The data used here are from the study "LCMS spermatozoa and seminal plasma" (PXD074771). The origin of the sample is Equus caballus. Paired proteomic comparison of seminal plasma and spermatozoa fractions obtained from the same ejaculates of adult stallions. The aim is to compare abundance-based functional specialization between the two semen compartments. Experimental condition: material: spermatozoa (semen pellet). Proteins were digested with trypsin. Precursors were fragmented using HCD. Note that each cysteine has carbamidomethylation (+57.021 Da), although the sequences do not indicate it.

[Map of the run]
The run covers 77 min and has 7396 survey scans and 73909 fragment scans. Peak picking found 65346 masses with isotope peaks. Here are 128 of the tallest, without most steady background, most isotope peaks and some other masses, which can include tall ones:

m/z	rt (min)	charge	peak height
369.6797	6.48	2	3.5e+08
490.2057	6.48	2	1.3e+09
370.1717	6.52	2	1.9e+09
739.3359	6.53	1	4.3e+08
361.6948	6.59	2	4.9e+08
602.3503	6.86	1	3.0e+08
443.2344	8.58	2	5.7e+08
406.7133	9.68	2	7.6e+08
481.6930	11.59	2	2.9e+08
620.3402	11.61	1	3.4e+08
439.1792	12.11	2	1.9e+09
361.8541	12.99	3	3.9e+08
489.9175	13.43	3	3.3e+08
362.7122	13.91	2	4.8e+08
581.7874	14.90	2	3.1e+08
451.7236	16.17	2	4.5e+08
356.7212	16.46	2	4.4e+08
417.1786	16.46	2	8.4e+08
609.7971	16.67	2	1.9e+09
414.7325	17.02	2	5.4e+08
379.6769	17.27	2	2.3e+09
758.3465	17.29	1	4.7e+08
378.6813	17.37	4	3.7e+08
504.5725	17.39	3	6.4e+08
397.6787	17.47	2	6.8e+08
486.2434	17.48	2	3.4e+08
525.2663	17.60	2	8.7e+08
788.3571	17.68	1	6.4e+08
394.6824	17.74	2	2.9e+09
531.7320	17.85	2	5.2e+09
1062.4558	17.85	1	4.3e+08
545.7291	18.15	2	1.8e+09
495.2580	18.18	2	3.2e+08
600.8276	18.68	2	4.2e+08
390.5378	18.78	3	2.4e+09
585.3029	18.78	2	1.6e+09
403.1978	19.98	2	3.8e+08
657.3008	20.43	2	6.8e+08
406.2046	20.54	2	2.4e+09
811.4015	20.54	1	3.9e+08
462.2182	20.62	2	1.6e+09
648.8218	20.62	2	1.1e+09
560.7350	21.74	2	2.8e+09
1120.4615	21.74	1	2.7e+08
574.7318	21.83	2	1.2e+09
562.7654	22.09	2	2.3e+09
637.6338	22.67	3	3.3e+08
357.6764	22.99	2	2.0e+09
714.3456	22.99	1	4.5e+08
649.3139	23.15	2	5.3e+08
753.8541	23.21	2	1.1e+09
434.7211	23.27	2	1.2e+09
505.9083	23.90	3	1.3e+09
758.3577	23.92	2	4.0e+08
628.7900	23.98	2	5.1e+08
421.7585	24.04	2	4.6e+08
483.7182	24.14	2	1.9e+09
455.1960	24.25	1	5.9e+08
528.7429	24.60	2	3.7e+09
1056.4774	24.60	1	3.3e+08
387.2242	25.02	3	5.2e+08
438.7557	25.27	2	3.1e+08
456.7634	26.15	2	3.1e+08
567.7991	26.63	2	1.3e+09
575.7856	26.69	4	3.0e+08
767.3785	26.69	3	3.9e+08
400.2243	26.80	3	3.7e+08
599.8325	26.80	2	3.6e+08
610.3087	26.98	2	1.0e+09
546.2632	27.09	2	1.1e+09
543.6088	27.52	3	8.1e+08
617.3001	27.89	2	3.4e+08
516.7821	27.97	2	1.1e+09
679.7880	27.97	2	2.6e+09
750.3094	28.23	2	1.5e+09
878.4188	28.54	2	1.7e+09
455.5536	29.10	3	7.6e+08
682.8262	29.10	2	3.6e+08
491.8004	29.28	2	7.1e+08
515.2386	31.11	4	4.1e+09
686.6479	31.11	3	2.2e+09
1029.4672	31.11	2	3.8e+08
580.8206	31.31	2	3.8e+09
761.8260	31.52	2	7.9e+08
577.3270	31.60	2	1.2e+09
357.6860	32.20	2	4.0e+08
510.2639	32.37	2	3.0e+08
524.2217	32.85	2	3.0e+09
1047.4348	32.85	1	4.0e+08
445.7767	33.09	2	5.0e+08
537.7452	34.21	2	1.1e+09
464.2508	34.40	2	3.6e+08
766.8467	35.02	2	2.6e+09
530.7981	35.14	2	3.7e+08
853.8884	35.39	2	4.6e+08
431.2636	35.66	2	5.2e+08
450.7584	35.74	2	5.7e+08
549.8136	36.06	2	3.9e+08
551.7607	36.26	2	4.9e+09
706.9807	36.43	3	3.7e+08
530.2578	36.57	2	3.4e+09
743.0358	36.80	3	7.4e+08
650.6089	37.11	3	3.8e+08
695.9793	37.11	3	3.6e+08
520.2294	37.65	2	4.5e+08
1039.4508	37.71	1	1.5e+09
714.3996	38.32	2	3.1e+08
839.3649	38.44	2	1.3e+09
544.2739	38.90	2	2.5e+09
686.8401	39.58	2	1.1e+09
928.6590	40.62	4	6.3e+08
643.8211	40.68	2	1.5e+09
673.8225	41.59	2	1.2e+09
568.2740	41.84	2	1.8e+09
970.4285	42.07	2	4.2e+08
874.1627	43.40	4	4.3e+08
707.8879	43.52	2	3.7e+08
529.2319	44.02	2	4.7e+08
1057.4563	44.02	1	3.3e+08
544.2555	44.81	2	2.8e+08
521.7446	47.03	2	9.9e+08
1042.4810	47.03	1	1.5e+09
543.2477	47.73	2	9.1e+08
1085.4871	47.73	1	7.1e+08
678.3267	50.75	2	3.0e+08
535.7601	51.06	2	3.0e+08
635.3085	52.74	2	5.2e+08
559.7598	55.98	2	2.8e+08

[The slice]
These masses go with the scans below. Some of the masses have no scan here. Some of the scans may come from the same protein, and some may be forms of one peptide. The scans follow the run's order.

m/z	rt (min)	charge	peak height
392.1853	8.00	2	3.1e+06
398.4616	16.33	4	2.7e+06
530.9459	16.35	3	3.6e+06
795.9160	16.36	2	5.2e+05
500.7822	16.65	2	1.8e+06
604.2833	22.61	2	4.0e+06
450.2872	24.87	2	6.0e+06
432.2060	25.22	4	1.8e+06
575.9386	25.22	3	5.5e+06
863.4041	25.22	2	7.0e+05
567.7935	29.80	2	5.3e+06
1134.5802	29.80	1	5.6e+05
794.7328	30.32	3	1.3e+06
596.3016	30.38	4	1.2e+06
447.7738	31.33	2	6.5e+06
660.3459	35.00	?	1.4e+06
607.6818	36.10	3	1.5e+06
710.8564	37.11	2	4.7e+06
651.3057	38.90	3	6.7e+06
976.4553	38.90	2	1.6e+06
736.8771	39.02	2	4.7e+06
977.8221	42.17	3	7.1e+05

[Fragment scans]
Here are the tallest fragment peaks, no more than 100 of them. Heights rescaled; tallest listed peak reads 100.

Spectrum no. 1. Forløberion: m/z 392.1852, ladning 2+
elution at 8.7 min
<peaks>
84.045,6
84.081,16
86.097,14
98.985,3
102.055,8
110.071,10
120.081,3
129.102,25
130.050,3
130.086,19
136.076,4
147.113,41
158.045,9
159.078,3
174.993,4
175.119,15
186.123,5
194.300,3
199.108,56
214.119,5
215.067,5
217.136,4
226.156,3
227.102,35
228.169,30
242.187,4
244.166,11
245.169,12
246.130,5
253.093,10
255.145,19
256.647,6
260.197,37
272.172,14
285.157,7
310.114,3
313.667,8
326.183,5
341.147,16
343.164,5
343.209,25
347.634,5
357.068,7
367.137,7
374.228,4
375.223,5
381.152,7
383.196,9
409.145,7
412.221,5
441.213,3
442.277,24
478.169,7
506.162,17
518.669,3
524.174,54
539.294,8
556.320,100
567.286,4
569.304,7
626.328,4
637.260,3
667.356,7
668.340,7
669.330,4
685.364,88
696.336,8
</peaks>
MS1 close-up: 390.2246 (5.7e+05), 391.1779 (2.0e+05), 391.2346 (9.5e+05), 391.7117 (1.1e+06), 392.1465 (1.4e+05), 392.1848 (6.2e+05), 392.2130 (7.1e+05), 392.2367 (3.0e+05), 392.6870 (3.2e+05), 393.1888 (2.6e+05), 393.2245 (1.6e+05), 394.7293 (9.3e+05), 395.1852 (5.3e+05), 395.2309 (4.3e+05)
Matches: unassigned
Seems to contain ions of: PENVAPR (2+), giving y1 175.119, b2 227.102, y2 272.172, b3 341.147, y3 343.209, y4 442.277, y5 556.320, y6 685.364

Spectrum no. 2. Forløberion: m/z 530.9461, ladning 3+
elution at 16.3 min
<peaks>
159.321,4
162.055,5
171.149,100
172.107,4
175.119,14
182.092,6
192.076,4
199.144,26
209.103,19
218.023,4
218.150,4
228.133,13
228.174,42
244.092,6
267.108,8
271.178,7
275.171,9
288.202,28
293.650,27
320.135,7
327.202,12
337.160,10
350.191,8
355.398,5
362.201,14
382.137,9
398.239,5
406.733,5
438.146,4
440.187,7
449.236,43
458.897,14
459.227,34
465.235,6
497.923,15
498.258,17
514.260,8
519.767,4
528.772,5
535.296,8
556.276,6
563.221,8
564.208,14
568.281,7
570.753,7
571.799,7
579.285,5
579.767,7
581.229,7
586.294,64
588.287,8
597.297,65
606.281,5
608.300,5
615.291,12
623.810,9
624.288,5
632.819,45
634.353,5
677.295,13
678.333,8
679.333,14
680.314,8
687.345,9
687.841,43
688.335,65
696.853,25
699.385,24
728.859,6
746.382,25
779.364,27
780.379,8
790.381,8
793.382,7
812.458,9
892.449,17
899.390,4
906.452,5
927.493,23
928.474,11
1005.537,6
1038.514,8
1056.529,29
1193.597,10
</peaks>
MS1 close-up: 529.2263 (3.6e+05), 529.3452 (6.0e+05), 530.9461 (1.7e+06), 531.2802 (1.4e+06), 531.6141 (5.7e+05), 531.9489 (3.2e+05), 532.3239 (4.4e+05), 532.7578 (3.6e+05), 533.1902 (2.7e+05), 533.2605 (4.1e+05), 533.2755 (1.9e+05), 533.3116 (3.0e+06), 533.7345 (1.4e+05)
Matches:
1. VVQAHEDIIHSSGAK	firm, 99%
Fragment ions: {"171.149": "a2", "199.144": "b2", "209.103": "internal AH", "218.150": "y2", "228.133": "internal VQ", "267.108": "internal HE", "275.171": "y3", "293.650": "y6^2+", "327.202": "b3", "337.160": "internal QAH", "350.191": "y7^2+", "362.201": "y4", "382.137": "internal HED", "398.239": "b4", "406.733": "y8^2+", "449.236": "y5", "497.923": "y14^3+", "498.258": "y14^3+ isotope", "519.767": "y10-H2O^2+", "528.772": "y10^2+", "535.296": "b5", "568.281": "y6-H2O", "571.799": "b10^2+", "586.294": "y6", "588.287": "y11-H2O^2+", "597.297": "y11^2+", "623.810": "y12-H2O^2+", "632.819": "y12^2+", "678.333": "b13-H2O^2+", "687.345": "b13^2+", "687.841": "y13-H2O^2+", "688.335": "y13-NH3^2+", "696.853": "y13^2+", "699.385": "y7", "746.382": "y14^2+", "779.364": "b7", "812.458": "y8", "892.449": "b8", "927.493": "y9", "1005.537": "b9", "1038.514": "y10-H2O", "1056.529": "y10", "1193.597": "y11"}

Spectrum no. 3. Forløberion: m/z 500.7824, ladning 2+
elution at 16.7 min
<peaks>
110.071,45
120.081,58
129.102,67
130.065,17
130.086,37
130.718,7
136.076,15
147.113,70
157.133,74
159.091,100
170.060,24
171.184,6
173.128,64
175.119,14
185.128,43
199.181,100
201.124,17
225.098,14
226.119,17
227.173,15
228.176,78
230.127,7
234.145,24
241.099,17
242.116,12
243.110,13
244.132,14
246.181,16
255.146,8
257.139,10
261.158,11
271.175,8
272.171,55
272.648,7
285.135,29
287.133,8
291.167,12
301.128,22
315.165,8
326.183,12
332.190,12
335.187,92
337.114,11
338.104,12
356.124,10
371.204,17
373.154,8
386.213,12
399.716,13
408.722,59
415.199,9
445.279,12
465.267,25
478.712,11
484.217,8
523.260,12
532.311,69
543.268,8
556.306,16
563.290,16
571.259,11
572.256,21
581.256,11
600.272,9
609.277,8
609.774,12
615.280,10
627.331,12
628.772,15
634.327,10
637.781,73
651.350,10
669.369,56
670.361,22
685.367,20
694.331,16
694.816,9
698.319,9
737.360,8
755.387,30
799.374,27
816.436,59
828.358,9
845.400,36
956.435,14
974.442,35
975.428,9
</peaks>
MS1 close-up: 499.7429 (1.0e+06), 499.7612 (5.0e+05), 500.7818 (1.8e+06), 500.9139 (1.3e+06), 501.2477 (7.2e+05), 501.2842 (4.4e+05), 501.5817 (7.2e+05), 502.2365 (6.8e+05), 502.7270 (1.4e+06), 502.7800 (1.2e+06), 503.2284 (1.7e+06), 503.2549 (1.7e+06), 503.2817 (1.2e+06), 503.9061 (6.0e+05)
Matches:
1. ALFHSAQVK	firm, 99%
Fragment ions: {"110.071": "H immonium", "120.081": "F immonium", "129.102": "y1-H2O", "130.086": "y1-NH3", "147.113": "y1", "157.133": "a2", "185.128": "b2", "246.181": "y2", "287.133": "internal SAQ", "326.183": "y6-H2O^2+", "335.187": "y6^2+", "399.716": "y7-H2O^2+", "408.722": "y7^2+", "445.279": "y4", "465.267": "y8^2+", "532.311": "y5", "627.331": "b6", "651.350": "y6-H2O", "669.369": "y6", "755.387": "b7", "816.436": "y7"}

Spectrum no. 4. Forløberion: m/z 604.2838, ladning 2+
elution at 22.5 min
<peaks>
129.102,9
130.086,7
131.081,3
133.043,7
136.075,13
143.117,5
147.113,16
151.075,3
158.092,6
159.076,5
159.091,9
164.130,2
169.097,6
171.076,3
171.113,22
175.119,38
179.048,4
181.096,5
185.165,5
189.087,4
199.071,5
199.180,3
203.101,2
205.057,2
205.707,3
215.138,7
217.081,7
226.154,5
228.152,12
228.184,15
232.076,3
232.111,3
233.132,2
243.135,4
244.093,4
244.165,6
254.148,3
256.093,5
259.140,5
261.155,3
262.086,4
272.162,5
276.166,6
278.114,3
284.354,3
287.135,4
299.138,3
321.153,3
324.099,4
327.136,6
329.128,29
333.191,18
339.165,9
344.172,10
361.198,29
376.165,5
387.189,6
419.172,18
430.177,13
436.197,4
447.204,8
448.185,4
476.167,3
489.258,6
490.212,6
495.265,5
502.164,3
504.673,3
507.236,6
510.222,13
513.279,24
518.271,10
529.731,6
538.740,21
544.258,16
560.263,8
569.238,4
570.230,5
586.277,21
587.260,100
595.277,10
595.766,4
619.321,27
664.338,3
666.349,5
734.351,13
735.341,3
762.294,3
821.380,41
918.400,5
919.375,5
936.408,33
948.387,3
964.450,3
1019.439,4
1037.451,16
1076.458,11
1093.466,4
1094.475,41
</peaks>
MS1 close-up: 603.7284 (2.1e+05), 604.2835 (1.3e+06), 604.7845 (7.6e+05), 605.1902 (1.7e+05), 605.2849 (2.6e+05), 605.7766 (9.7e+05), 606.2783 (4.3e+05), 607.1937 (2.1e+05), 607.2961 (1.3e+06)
Matches:
1. LGTDSDTGQWK	firm, 99%
Fragment ions: {"129.102": "y1-H2O", "130.086": "y1-NH3", "143.117": "a2", "147.113": "y1", "159.091": "W immonium", "171.113": "b2", "244.165": "a3", "254.148": "b3-H2O", "272.162": "b3", "287.135": "internal TGQ", "333.191": "y2", "387.189": "b4", "510.222": "y9-H2O^2+", "518.271": "y4", "538.740": "y10-H2O^2+", "595.277": "precursor-H2O^2+", "595.766": "precursor-NH3^2+", "619.321": "y5", "734.351": "y6", "821.380": "y7", "918.400": "y8-H2O", "919.375": "y8-NH3", "936.408": "y8", "1019.439": "y9-H2O", "1037.451": "y9", "1076.458": "y10-H2O", "1094.475": "y10"}

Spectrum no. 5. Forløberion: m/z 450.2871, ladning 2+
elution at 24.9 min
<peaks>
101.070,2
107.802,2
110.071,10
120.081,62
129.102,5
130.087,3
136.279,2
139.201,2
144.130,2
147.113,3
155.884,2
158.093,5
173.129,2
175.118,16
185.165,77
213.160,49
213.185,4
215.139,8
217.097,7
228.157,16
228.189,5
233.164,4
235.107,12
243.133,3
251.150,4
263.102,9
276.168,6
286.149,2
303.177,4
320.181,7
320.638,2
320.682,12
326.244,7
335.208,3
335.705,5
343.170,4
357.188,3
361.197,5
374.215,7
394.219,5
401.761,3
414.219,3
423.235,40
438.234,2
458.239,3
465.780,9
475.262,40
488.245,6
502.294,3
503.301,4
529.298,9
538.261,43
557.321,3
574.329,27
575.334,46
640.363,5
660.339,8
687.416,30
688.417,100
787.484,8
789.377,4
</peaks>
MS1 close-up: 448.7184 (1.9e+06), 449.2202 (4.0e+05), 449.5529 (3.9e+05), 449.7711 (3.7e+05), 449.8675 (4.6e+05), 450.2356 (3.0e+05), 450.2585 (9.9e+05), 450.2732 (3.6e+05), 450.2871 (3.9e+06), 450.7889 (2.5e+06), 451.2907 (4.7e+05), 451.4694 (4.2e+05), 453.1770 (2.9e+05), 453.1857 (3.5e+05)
Matches:
1. LVIVTAGAR	firm, 99%
Fragment ions: {"158.093": "y1-NH3", "175.118": "y1", "185.165": "a2", "213.160": "b2", "286.149": "y3-NH3", "303.177": "y3", "326.244": "b3", "335.208": "y7-H2O^2+", "357.188": "y4-NH3", "374.215": "y4", "458.239": "y5-NH3", "475.262": "y5", "574.329": "y6", "687.416": "y7"}

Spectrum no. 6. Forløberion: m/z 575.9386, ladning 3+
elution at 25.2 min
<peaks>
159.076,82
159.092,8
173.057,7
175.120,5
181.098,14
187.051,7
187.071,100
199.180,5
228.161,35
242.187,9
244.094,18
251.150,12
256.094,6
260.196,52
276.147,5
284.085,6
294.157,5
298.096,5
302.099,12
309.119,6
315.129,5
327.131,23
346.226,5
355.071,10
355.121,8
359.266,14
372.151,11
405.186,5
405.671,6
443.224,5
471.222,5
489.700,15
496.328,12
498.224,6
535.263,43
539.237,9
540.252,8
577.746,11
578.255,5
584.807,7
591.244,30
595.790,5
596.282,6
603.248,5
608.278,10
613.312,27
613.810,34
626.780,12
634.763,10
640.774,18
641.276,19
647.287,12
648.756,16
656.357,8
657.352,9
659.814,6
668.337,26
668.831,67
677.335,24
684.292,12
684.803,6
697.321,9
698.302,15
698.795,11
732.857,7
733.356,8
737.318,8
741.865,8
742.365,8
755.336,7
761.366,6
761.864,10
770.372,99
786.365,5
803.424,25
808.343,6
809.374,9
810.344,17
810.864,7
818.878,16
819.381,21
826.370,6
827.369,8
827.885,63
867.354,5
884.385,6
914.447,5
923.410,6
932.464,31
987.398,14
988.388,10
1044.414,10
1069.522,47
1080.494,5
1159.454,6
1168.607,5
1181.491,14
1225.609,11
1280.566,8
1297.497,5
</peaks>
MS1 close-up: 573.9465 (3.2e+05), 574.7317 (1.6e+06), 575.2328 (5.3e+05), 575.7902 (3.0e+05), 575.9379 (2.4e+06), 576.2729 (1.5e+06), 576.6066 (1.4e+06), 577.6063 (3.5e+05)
Matches:
1. ADGEQGVHEFCHVLK	firm, 99%
Fragment ions: {"159.076": "a2", "173.057": "internal DG", "187.071": "b2", "242.187": "y2-H2O", "244.094": "b3", "260.196": "y2", "284.085": "internal DGE-H2O", "294.157": "internal GVH", "298.096": "internal CH", "302.099": "internal DGE", "315.129": "internal GEQ", "355.121": "b4-H2O", "359.266": "y3", "372.151": "internal GEQG", "496.328": "y4", "535.263": "y8^2+", "584.807": "y9^2+", "613.312": "y10^2+", "613.810": "y10^2+ isotope", "656.357": "y5", "668.337": "y11-H2O^2+", "668.831": "y11-NH3^2+", "677.335": "y11^2+", "732.857": "y12-H2O^2+", "733.356": "y12-NH3^2+", "741.865": "y12^2+", "742.365": "y12^2+ isotope", "761.366": "y13-H2O^2+", "761.864": "y13-NH3^2+", "770.372": "y13^2+", "803.424": "y6", "818.878": "y14-H2O^2+", "819.381": "y14-NH3^2+", "827.885": "y14^2+", "914.447": "y7-H2O", "932.464": "y7", "1069.522": "y8", "1168.607": "y9", "1225.609": "y10"}

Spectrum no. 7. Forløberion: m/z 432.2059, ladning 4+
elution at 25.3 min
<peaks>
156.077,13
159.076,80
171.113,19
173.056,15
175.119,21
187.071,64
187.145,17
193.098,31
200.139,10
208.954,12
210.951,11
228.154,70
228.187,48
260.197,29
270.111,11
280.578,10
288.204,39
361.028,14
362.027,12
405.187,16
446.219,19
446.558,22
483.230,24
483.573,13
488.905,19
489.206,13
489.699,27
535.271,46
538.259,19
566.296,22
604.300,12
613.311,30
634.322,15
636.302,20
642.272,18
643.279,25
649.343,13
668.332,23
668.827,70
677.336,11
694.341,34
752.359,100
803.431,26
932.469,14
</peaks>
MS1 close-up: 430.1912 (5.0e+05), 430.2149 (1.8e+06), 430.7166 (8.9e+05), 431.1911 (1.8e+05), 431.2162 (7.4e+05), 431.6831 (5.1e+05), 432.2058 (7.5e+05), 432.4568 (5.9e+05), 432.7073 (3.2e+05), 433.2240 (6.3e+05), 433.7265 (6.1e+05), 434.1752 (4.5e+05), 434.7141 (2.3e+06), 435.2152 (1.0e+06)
Same neutral mass as scan 6, in a different charge state and at about the same time. Shared peaks include that scan's b2, y2, y6, y7, y8^2+, y10^2+ and y11^2+.
Matches:
1. ADGEQGVHEFCHVLK	firm, 99%
Fragment ions: {"159.076": "a2", "187.071": "b2", "260.197": "y2", "535.271": "y8^2+", "604.300": "y10-H2O^2+", "613.311": "y10^2+", "668.332": "y11-H2O^2+", "668.827": "y11-NH3^2+", "677.336": "y11^2+", "803.431": "y6", "932.469": "y7"}

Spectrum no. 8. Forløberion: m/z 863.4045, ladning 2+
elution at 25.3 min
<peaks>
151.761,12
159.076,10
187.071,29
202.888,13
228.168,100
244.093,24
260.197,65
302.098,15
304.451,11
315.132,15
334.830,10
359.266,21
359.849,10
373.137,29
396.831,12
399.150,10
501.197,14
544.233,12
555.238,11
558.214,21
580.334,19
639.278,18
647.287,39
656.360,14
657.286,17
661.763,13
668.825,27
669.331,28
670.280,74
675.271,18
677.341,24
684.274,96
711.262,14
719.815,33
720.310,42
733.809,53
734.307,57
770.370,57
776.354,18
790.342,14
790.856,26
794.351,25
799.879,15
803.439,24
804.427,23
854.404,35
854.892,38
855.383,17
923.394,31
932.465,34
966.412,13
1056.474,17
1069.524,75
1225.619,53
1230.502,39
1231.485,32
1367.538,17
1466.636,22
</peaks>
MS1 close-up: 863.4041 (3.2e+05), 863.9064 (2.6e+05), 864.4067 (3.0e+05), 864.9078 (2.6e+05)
Same neutral mass as scan 7, at another charge and at about the same time. The peaks in common include that scan's b2, y2, y6, y7 and y11^2+.
Matches:
1. ADGEQGVHEFCHVLK	firm, 99%
Fragment ions: {"159.076": "a2", "187.071": "b2", "244.093": "b3", "260.197": "y2", "302.098": "internal DGE", "315.132": "internal GEQ", "359.266": "y3", "373.137": "b4", "501.197": "b5", "544.233": "internal FCHV", "558.214": "b6", "639.278": "b7-H2O", "656.360": "y5", "657.286": "b7", "668.825": "y11-NH3^2+", "669.331": "y11-NH3^2+ isotope", "675.271": "b12-H2O^2+", "677.341": "y11^2+", "684.274": "b12^2+", "733.809": "b13^2+", "734.307": "b13^2+ isotope", "770.370": "y13^2+", "790.342": "b14^2+", "794.351": "b8", "803.439": "y6", "854.404": "precursor-H2O^2+", "854.892": "precursor-NH3^2+", "923.394": "b9", "932.465": "y7", "1069.524": "y8", "1225.619": "y10", "1230.502": "b11", "1367.538": "b12", "1466.636": "b13"}

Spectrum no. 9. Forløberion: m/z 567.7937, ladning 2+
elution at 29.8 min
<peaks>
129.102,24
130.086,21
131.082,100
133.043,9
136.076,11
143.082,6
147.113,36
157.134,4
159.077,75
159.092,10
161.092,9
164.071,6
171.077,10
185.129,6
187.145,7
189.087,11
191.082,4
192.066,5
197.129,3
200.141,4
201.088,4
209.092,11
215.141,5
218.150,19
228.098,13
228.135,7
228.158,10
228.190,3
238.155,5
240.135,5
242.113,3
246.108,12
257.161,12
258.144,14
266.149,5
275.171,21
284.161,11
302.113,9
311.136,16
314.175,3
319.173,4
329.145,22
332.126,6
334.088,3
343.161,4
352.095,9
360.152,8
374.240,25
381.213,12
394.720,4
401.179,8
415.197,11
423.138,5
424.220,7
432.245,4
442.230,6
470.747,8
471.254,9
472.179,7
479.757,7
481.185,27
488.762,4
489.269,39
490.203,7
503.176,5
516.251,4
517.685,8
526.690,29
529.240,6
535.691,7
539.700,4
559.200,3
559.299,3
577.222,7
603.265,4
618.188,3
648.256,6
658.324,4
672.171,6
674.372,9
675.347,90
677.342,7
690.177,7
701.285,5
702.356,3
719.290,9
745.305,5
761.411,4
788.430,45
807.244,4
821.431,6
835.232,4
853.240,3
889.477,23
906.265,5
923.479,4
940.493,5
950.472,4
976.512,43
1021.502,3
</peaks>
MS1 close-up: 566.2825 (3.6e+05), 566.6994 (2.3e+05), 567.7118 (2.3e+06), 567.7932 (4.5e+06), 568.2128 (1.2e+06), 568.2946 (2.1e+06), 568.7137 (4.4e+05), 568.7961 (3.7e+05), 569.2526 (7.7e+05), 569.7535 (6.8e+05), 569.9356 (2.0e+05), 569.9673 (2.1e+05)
Matches:
1. SASTLWDVQK	firm, 99%
Fragment ions: {"129.102": "y1-H2O", "130.086": "y1-NH3", "131.082": "a2", "147.113": "y1", "159.077": "b2", "159.092": "W immonium", "161.092": "internal ST-CO", "171.077": "internal ST-H2O", "187.145": "internal TL-CO", "189.087": "internal ST", "197.129": "internal TL-H2O", "200.141": "internal VQ-CO", "215.141": "internal TL", "228.098": "b3-H2O", "228.135": "internal VQ", "246.108": "b3", "257.161": "y2-H2O", "258.144": "y2-NH3", "275.171": "y2", "302.113": "internal WD", "329.145": "b4-H2O", "343.161": "internal DVQ", "374.240": "y3", "394.720": "y6^2+", "415.197": "internal LWD", "442.230": "b5-H2O", "471.254": "y4-H2O", "479.757": "y8-H2O^2+", "488.762": "y8^2+", "489.269": "y4", "529.240": "internal WDVQ", "658.324": "y5-NH3", "675.347": "y5", "788.430": "y6", "889.477": "y7", "976.512": "y8"}

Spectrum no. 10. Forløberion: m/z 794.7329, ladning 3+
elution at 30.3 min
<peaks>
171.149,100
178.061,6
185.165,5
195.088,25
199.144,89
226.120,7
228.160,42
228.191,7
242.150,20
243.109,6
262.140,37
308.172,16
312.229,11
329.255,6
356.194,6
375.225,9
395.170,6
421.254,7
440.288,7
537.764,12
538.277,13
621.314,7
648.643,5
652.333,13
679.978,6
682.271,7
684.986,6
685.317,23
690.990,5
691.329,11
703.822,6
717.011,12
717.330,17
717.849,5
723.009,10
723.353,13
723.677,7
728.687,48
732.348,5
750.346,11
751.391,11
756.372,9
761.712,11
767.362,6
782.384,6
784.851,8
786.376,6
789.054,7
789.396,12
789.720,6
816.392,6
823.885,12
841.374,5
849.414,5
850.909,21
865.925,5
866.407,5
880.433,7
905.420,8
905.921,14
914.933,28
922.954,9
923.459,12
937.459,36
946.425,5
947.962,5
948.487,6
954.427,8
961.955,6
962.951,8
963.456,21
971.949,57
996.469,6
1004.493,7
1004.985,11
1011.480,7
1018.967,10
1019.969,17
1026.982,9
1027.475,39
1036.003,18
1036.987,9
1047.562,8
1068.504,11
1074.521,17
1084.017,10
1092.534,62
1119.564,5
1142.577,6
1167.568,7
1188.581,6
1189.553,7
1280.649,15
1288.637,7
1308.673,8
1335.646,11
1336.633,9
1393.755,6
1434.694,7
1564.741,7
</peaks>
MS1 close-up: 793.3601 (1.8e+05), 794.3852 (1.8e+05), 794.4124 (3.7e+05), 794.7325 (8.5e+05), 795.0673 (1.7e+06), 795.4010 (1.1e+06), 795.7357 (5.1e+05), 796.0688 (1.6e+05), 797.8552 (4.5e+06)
Matches:
1. VVLQNGAHEVFNHGEVNYIDK	firm, 99%
Fragment ions: {"171.149": "a2", "195.088": "internal HG", "199.144": "b2", "242.150": "internal LQ", "243.109": "internal QN", "262.140": "y2", "312.229": "b3", "356.194": "internal LQN", "375.225": "y3", "395.170": "internal GAHE", "440.288": "b4", "537.764": "y9^2+", "538.277": "y4", "652.333": "y5", "690.990": "y18^3+", "691.329": "y18^3+ isotope", "717.849": "y12^2+", "728.687": "y19^3+", "751.391": "y6", "761.712": "y20^3+", "782.384": "y13^2+", "789.054": "precursor-NH3^3+", "789.396": "precursor-NH3^3+ isotope", "816.392": "b15^2+", "850.909": "y14^2+", "865.925": "b16^2+", "880.433": "y7", "905.921": "y16-H2O^2+", "914.933": "y16^2+", "922.954": "b17^2+", "923.459": "b17^2+ isotope", "937.459": "y8", "948.487": "b9", "962.951": "y17-H2O^2+", "963.456": "y17-NH3^2+", "971.949": "y17^2+", "1004.493": "b18^2+", "1026.982": "y18-H2O^2+", "1027.475": "y18-NH3^2+", "1036.003": "y18^2+", "1047.562": "b10", "1074.521": "y9", "1084.017": "y19-NH3^2+", "1092.534": "y19^2+", "1188.581": "y10", "1308.673": "b12", "1335.646": "y11", "1434.694": "y12"}

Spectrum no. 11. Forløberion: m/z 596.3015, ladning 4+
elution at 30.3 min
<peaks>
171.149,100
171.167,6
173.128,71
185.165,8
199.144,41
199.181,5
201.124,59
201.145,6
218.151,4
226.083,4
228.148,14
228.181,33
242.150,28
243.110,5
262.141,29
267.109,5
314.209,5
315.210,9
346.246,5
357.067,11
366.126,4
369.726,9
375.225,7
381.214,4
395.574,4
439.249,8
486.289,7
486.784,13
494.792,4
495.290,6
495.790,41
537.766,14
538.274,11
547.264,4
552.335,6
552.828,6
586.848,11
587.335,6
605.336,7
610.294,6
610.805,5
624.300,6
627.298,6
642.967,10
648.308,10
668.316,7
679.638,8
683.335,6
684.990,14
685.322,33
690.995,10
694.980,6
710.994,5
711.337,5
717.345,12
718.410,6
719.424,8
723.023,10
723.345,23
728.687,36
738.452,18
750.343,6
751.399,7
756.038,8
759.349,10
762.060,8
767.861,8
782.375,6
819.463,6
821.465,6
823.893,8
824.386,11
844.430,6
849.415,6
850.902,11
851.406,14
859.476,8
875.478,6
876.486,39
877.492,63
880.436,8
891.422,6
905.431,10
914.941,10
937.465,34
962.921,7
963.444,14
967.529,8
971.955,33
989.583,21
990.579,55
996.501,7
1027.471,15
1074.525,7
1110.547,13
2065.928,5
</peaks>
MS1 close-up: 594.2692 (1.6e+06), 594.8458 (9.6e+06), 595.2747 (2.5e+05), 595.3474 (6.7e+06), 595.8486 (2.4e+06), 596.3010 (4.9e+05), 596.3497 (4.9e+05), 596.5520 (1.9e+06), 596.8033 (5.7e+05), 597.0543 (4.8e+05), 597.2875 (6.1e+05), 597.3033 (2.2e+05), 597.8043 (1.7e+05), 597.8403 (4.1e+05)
Same neutral mass as scan 10, in a different charge state and at about the same time. Recurring here: scan 10's y9, y9^2+, y13^2+, y14^2+, y16^2+, y17^2+, y18^3+ and y19^3+.
Matches:
1. VVLQNGAHEVFNHGEVNYIDK	firm, 99%
Fragment ions: {"171.149": "a2", "199.144": "b2", "243.110": "internal NGA", "262.141": "y2", "375.225": "y3", "537.766": "y9^2+", "610.294": "y16^3+", "648.308": "y17^3+", "668.316": "y11^2+", "690.995": "y18^3+", "728.687": "y19^3+", "751.399": "y6", "782.375": "y13^2+", "850.902": "y14^2+", "851.406": "y14^2+ isotope", "880.436": "y7", "914.941": "y16^2+", "937.465": "y8", "963.444": "y17-NH3^2+", "971.955": "y17^2+", "1027.471": "y18-NH3^2+", "1074.525": "y9"}

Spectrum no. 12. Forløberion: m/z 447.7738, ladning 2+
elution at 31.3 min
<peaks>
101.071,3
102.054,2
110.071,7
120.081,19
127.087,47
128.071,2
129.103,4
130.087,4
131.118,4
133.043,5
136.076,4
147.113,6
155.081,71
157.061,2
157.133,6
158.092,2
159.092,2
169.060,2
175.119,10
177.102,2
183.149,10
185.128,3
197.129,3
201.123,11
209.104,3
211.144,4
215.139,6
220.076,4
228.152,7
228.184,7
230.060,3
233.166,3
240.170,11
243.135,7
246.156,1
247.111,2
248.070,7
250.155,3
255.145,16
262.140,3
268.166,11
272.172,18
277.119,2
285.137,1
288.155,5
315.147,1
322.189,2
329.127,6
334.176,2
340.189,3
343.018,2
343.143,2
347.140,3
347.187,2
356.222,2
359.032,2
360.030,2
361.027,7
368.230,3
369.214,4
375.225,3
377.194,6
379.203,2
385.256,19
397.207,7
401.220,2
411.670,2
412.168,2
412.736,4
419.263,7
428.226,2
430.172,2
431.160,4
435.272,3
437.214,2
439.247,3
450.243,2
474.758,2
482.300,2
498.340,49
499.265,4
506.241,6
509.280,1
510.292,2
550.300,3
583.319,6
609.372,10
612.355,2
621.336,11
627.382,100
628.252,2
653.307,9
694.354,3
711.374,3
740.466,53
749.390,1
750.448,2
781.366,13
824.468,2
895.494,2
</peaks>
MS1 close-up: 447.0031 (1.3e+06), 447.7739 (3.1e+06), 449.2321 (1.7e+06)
Matches:
1. GPIEIIPR	firm, 99%
Fragment ions: {"102.054": "E immonium", "127.087": "a2", "155.081": "b2", "158.092": "y1-NH3", "175.119": "y1", "183.149": "internal PI-CO", "211.144": "internal PI", "215.139": "internal IE-CO", "240.170": "a3", "243.135": "internal IE", "250.155": "b3-H2O", "255.145": "y2-NH3", "268.166": "b3", "272.172": "y2", "340.189": "internal PIE", "368.230": "y3-NH3", "369.214": "a4", "385.256": "y3", "397.207": "b4", "419.263": "y7^2+", "482.300": "a5", "498.340": "y4", "510.292": "b5", "609.372": "y5-H2O", "627.382": "y5", "740.466": "y6"}

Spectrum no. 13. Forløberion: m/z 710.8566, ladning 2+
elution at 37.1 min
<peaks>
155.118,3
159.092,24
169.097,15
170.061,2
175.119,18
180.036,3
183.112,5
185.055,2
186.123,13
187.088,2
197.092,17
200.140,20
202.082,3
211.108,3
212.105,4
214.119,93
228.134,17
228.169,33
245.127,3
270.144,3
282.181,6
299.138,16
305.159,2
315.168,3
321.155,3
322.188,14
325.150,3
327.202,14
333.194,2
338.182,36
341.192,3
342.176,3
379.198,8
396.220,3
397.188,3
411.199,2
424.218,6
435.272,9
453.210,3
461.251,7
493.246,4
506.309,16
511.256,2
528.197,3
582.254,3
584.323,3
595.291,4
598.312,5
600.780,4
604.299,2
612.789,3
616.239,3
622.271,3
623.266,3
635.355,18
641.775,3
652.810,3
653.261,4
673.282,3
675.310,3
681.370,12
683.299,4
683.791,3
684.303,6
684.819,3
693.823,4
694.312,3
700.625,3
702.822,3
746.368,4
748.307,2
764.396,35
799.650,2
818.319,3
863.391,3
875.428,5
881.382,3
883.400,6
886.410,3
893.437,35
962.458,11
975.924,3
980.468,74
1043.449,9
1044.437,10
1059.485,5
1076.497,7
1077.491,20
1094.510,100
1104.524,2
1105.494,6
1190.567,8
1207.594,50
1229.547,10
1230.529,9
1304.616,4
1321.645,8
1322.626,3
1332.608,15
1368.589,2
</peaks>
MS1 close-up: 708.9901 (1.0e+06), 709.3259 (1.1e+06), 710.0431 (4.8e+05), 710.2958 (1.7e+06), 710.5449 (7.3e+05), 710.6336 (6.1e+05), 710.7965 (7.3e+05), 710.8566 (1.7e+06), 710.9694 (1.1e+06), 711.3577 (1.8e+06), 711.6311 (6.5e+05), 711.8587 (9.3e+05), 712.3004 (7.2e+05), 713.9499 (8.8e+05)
Matches:
1. VNLNSEEEALFR	firm, 99%
Fragment ions: {"175.119": "y1", "186.123": "a2", "197.092": "b2-NH3", "200.140": "internal NL-CO", "202.082": "internal NS", "214.119": "b2", "228.134": "internal NL", "305.159": "y2-NH3", "315.168": "internal LNS", "322.188": "y2", "327.202": "b3", "342.176": "internal NLN", "424.218": "b4-NH3", "435.272": "y3", "506.309": "y4", "511.256": "b5-NH3", "595.291": "y10-H2O^2+", "604.299": "y10^2+", "635.355": "y5", "652.810": "y11-NH3^2+", "764.396": "y6", "875.428": "y7-H2O", "893.437": "y7", "962.458": "y8-H2O", "980.468": "y8", "1076.497": "y9-H2O", "1077.491": "y9-NH3", "1094.510": "y9", "1190.567": "y10-NH3", "1207.594": "y10", "1304.616": "y11-NH3", "1321.645": "y11"}

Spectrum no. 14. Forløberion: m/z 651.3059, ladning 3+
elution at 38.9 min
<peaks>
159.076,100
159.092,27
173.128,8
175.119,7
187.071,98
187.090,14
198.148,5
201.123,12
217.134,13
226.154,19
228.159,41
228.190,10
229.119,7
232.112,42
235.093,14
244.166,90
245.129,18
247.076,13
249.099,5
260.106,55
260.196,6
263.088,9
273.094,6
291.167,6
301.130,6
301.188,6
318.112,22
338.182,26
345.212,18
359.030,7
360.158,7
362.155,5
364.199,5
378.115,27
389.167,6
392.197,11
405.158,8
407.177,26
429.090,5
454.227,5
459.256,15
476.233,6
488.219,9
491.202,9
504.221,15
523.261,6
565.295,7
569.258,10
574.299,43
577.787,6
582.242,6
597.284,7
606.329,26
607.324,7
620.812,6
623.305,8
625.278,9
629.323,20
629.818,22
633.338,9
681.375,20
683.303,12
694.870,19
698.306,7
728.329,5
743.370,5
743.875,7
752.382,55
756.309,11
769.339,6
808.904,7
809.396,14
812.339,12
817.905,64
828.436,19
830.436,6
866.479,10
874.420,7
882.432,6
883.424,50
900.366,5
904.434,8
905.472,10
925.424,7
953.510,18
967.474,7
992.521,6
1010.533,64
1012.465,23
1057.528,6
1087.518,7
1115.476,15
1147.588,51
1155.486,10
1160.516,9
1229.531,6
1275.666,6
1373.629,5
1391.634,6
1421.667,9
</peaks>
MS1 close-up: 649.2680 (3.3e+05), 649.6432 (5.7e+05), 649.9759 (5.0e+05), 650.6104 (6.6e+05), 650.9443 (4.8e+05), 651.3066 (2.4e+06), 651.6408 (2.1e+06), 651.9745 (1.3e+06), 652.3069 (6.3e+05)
Matches:
1. GEMMDLQHGSLFFNTPK	firm, 99%
Fragment ions: {"159.076": "a2", "173.128": "internal SL-CO", "187.071": "b2", "201.123": "internal SL", "226.154": "y2-H2O", "229.119": "internal DL", "235.093": "internal MM-CO", "244.166": "y2", "247.076": "internal MD", "263.088": "internal MM", "318.112": "b3", "345.212": "y3", "360.158": "internal MDL", "378.115": "internal MMD", "459.256": "y4", "488.219": "internal MDLQ", "491.202": "b9-H2O^2+", "565.295": "y10-H2O^2+", "574.299": "y10^2+", "606.329": "y5", "629.323": "y11-H2O^2+", "629.818": "y11-NH3^2+", "694.870": "y12^2+", "743.875": "y13-NH3^2+", "752.382": "y13^2+", "808.904": "y14-H2O^2+", "809.396": "y14-NH3^2+", "817.905": "y14^2+", "866.479": "y7", "874.420": "y15-H2O^2+", "883.424": "y15^2+", "953.510": "y8", "992.521": "y9-H2O", "1010.533": "y9", "1147.588": "y10"}

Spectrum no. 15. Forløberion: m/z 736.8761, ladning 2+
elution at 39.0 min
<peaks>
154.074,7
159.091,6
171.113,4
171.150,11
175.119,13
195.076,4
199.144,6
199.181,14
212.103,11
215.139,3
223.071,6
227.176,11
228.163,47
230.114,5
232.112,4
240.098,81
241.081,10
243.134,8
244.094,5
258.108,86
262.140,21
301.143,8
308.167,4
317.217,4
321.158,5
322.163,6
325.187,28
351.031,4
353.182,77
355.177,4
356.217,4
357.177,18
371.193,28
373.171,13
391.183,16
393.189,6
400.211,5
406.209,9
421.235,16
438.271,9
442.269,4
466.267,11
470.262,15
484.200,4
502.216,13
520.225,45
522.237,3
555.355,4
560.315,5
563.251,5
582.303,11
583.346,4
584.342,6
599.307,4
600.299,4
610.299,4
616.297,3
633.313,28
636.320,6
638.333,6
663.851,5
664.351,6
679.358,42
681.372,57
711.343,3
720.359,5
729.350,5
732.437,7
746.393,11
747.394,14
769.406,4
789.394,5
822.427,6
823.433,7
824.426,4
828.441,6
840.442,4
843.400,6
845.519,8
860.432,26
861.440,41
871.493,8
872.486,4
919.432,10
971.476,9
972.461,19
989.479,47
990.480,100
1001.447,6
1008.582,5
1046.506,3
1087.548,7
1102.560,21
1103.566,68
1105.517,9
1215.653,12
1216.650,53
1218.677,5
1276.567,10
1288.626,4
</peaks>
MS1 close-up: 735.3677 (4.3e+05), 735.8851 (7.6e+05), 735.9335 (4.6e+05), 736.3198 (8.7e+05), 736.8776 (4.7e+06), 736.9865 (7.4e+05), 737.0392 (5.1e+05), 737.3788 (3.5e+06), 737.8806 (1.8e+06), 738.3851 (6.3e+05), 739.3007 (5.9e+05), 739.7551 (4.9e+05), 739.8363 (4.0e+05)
Matches:
1. EQLIENLIEEDK	firm, 99%
Fragment ions: {"199.181": "internal LI-CO", "215.139": "internal IE-CO", "227.176": "internal LI", "230.114": "a2", "240.098": "b2-H2O", "241.081": "b2-NH3", "243.134": "internal IE", "244.094": "internal EN", "258.108": "b2", "262.140": "y2", "353.182": "b3-H2O", "356.217": "internal LIE", "357.177": "internal IEN", "371.193": "b3", "373.171": "y3-H2O", "391.183": "y3", "466.267": "b4-H2O", "470.262": "internal LIEN", "502.216": "y4-H2O", "520.225": "y4", "633.313": "y5", "746.393": "y6", "822.427": "b7-H2O", "840.442": "b7", "860.432": "y7", "971.476": "y8-H2O", "972.461": "y8-NH3", "989.479": "y8", "1102.560": "y9", "1215.653": "y10"}

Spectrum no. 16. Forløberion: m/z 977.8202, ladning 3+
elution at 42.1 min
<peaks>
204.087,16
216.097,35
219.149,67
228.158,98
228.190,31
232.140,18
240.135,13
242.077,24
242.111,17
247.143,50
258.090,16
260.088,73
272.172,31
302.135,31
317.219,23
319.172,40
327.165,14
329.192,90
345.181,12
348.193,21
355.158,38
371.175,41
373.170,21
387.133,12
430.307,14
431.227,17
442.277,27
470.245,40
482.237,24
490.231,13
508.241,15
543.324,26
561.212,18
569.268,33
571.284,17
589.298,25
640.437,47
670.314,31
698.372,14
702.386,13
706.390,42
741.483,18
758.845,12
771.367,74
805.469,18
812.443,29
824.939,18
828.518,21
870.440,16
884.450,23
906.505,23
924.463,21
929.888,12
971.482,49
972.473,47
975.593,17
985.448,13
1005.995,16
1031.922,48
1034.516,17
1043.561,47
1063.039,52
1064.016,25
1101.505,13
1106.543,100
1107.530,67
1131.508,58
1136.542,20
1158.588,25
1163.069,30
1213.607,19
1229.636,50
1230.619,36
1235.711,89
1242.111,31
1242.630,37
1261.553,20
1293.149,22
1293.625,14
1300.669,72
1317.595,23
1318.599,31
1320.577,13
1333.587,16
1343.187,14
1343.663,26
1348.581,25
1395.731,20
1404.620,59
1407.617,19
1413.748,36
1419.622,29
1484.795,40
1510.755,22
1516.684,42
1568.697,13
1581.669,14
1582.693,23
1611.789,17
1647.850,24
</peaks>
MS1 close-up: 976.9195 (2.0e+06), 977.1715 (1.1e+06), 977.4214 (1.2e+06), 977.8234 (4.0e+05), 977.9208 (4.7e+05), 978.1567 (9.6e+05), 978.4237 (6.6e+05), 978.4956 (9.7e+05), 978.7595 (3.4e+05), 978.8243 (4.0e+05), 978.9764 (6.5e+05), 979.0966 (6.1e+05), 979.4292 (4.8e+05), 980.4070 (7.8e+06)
Matches:
1. VFTTGTLSGGYAEYALAADHTVYTLPGR	firm, 99%
Fragment ions: {"219.149": "a2", "232.140": "y2", "247.143": "b2", "329.192": "y3", "345.181": "y6-NH3^2+", "348.193": "b3", "431.227": "b4-H2O", "442.277": "y4", "543.324": "y5", "571.284": "y10-NH3^2+", "589.298": "b6-H2O", "698.372": "y13-H2O^2+", "702.386": "b7-H2O", "706.390": "y6", "805.469": "y7", "906.505": "y8", "924.463": "y17^2+", "1005.995": "y18^2+", "1034.516": "y19^2+", "1043.561": "y9", "1063.039": "y20^2+", "1064.016": "b21^2+", "1106.543": "y21^2+", "1158.588": "y10", "1163.069": "y22^2+", "1213.607": "y23^2+", "1229.636": "y11", "1242.111": "y24^2+", "1293.149": "b25-H2O^2+", "1300.669": "y12", "1343.187": "y26^2+", "1395.731": "y13-H2O", "1413.748": "y13", "1484.795": "y14", "1647.850": "y15"}
Probably mixed in: SVDVPCIVPECCPASCECPLCGLPR (3+), giving y2 272.172, b3 302.135, b7 771.367, y7 812.443, b8 870.440, y8 972.473, y10 1261.553, y11 1348.581, y12 1419.622

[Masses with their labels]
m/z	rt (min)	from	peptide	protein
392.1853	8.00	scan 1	unassigned	-
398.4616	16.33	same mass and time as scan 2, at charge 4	VVQAHEDIIHSSGAK	CRYZ
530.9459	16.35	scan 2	VVQAHEDIIHSSGAK	CRYZ
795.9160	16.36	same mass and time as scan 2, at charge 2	VVQAHEDIIHSSGAK	CRYZ
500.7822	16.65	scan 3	ALFHSAQVK	CRYZ
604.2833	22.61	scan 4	LGTDSDTGQWK	LDHC
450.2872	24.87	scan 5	LVIVTAGAR	LDHC
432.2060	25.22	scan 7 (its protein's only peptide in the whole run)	ADGEQGVHEFCHVLK	SPINT2 (rests on one peptide)
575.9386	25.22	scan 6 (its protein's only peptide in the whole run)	ADGEQGVHEFCHVLK	SPINT2 (rests on one peptide)
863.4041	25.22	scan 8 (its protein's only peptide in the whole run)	ADGEQGVHEFCHVLK	SPINT2 (rests on one peptide)
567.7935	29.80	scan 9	SASTLWDVQK	LDHC
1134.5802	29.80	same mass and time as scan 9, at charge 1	SASTLWDVQK	LDHC
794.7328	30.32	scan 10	VVLQNGAHEVFNHGEVNYIDK	CRYZ
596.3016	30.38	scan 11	VVLQNGAHEVFNHGEVNYIDK	CRYZ
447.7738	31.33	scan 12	GPIEIIPR	CRYZ
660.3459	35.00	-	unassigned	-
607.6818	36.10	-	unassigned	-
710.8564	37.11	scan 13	VNLNSEEEALFR	LDHC
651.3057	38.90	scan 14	GEMMDLQHGSLFFNTPK	LDHC
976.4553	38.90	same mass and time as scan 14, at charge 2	GEMMDLQHGSLFFNTPK	LDHC
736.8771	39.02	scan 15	EQLIENLIEEDK	LDHC
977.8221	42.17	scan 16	VFTTGTLSGGYAEYALAADHTVYTLPGR	CRYZ

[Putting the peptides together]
- Scans 2, 3, 10, 11, 12 and 16: 5 peptides of Quinone oxidoreductase (CRYZ, F6WB51). These scans cover residues 93-120, 139-147, 188-208, 250-257 and 308-322 of its 329 residues.
- Scans 4, 5, 9, 13, 14 and 15: 6 peptides of L-lactate dehydrogenase (LDHC, A0A5F5PIH4). These scans cover residues 6-17, 60-76, 91-99, 218-228, 306-317 and 319-328 of its 332 residues.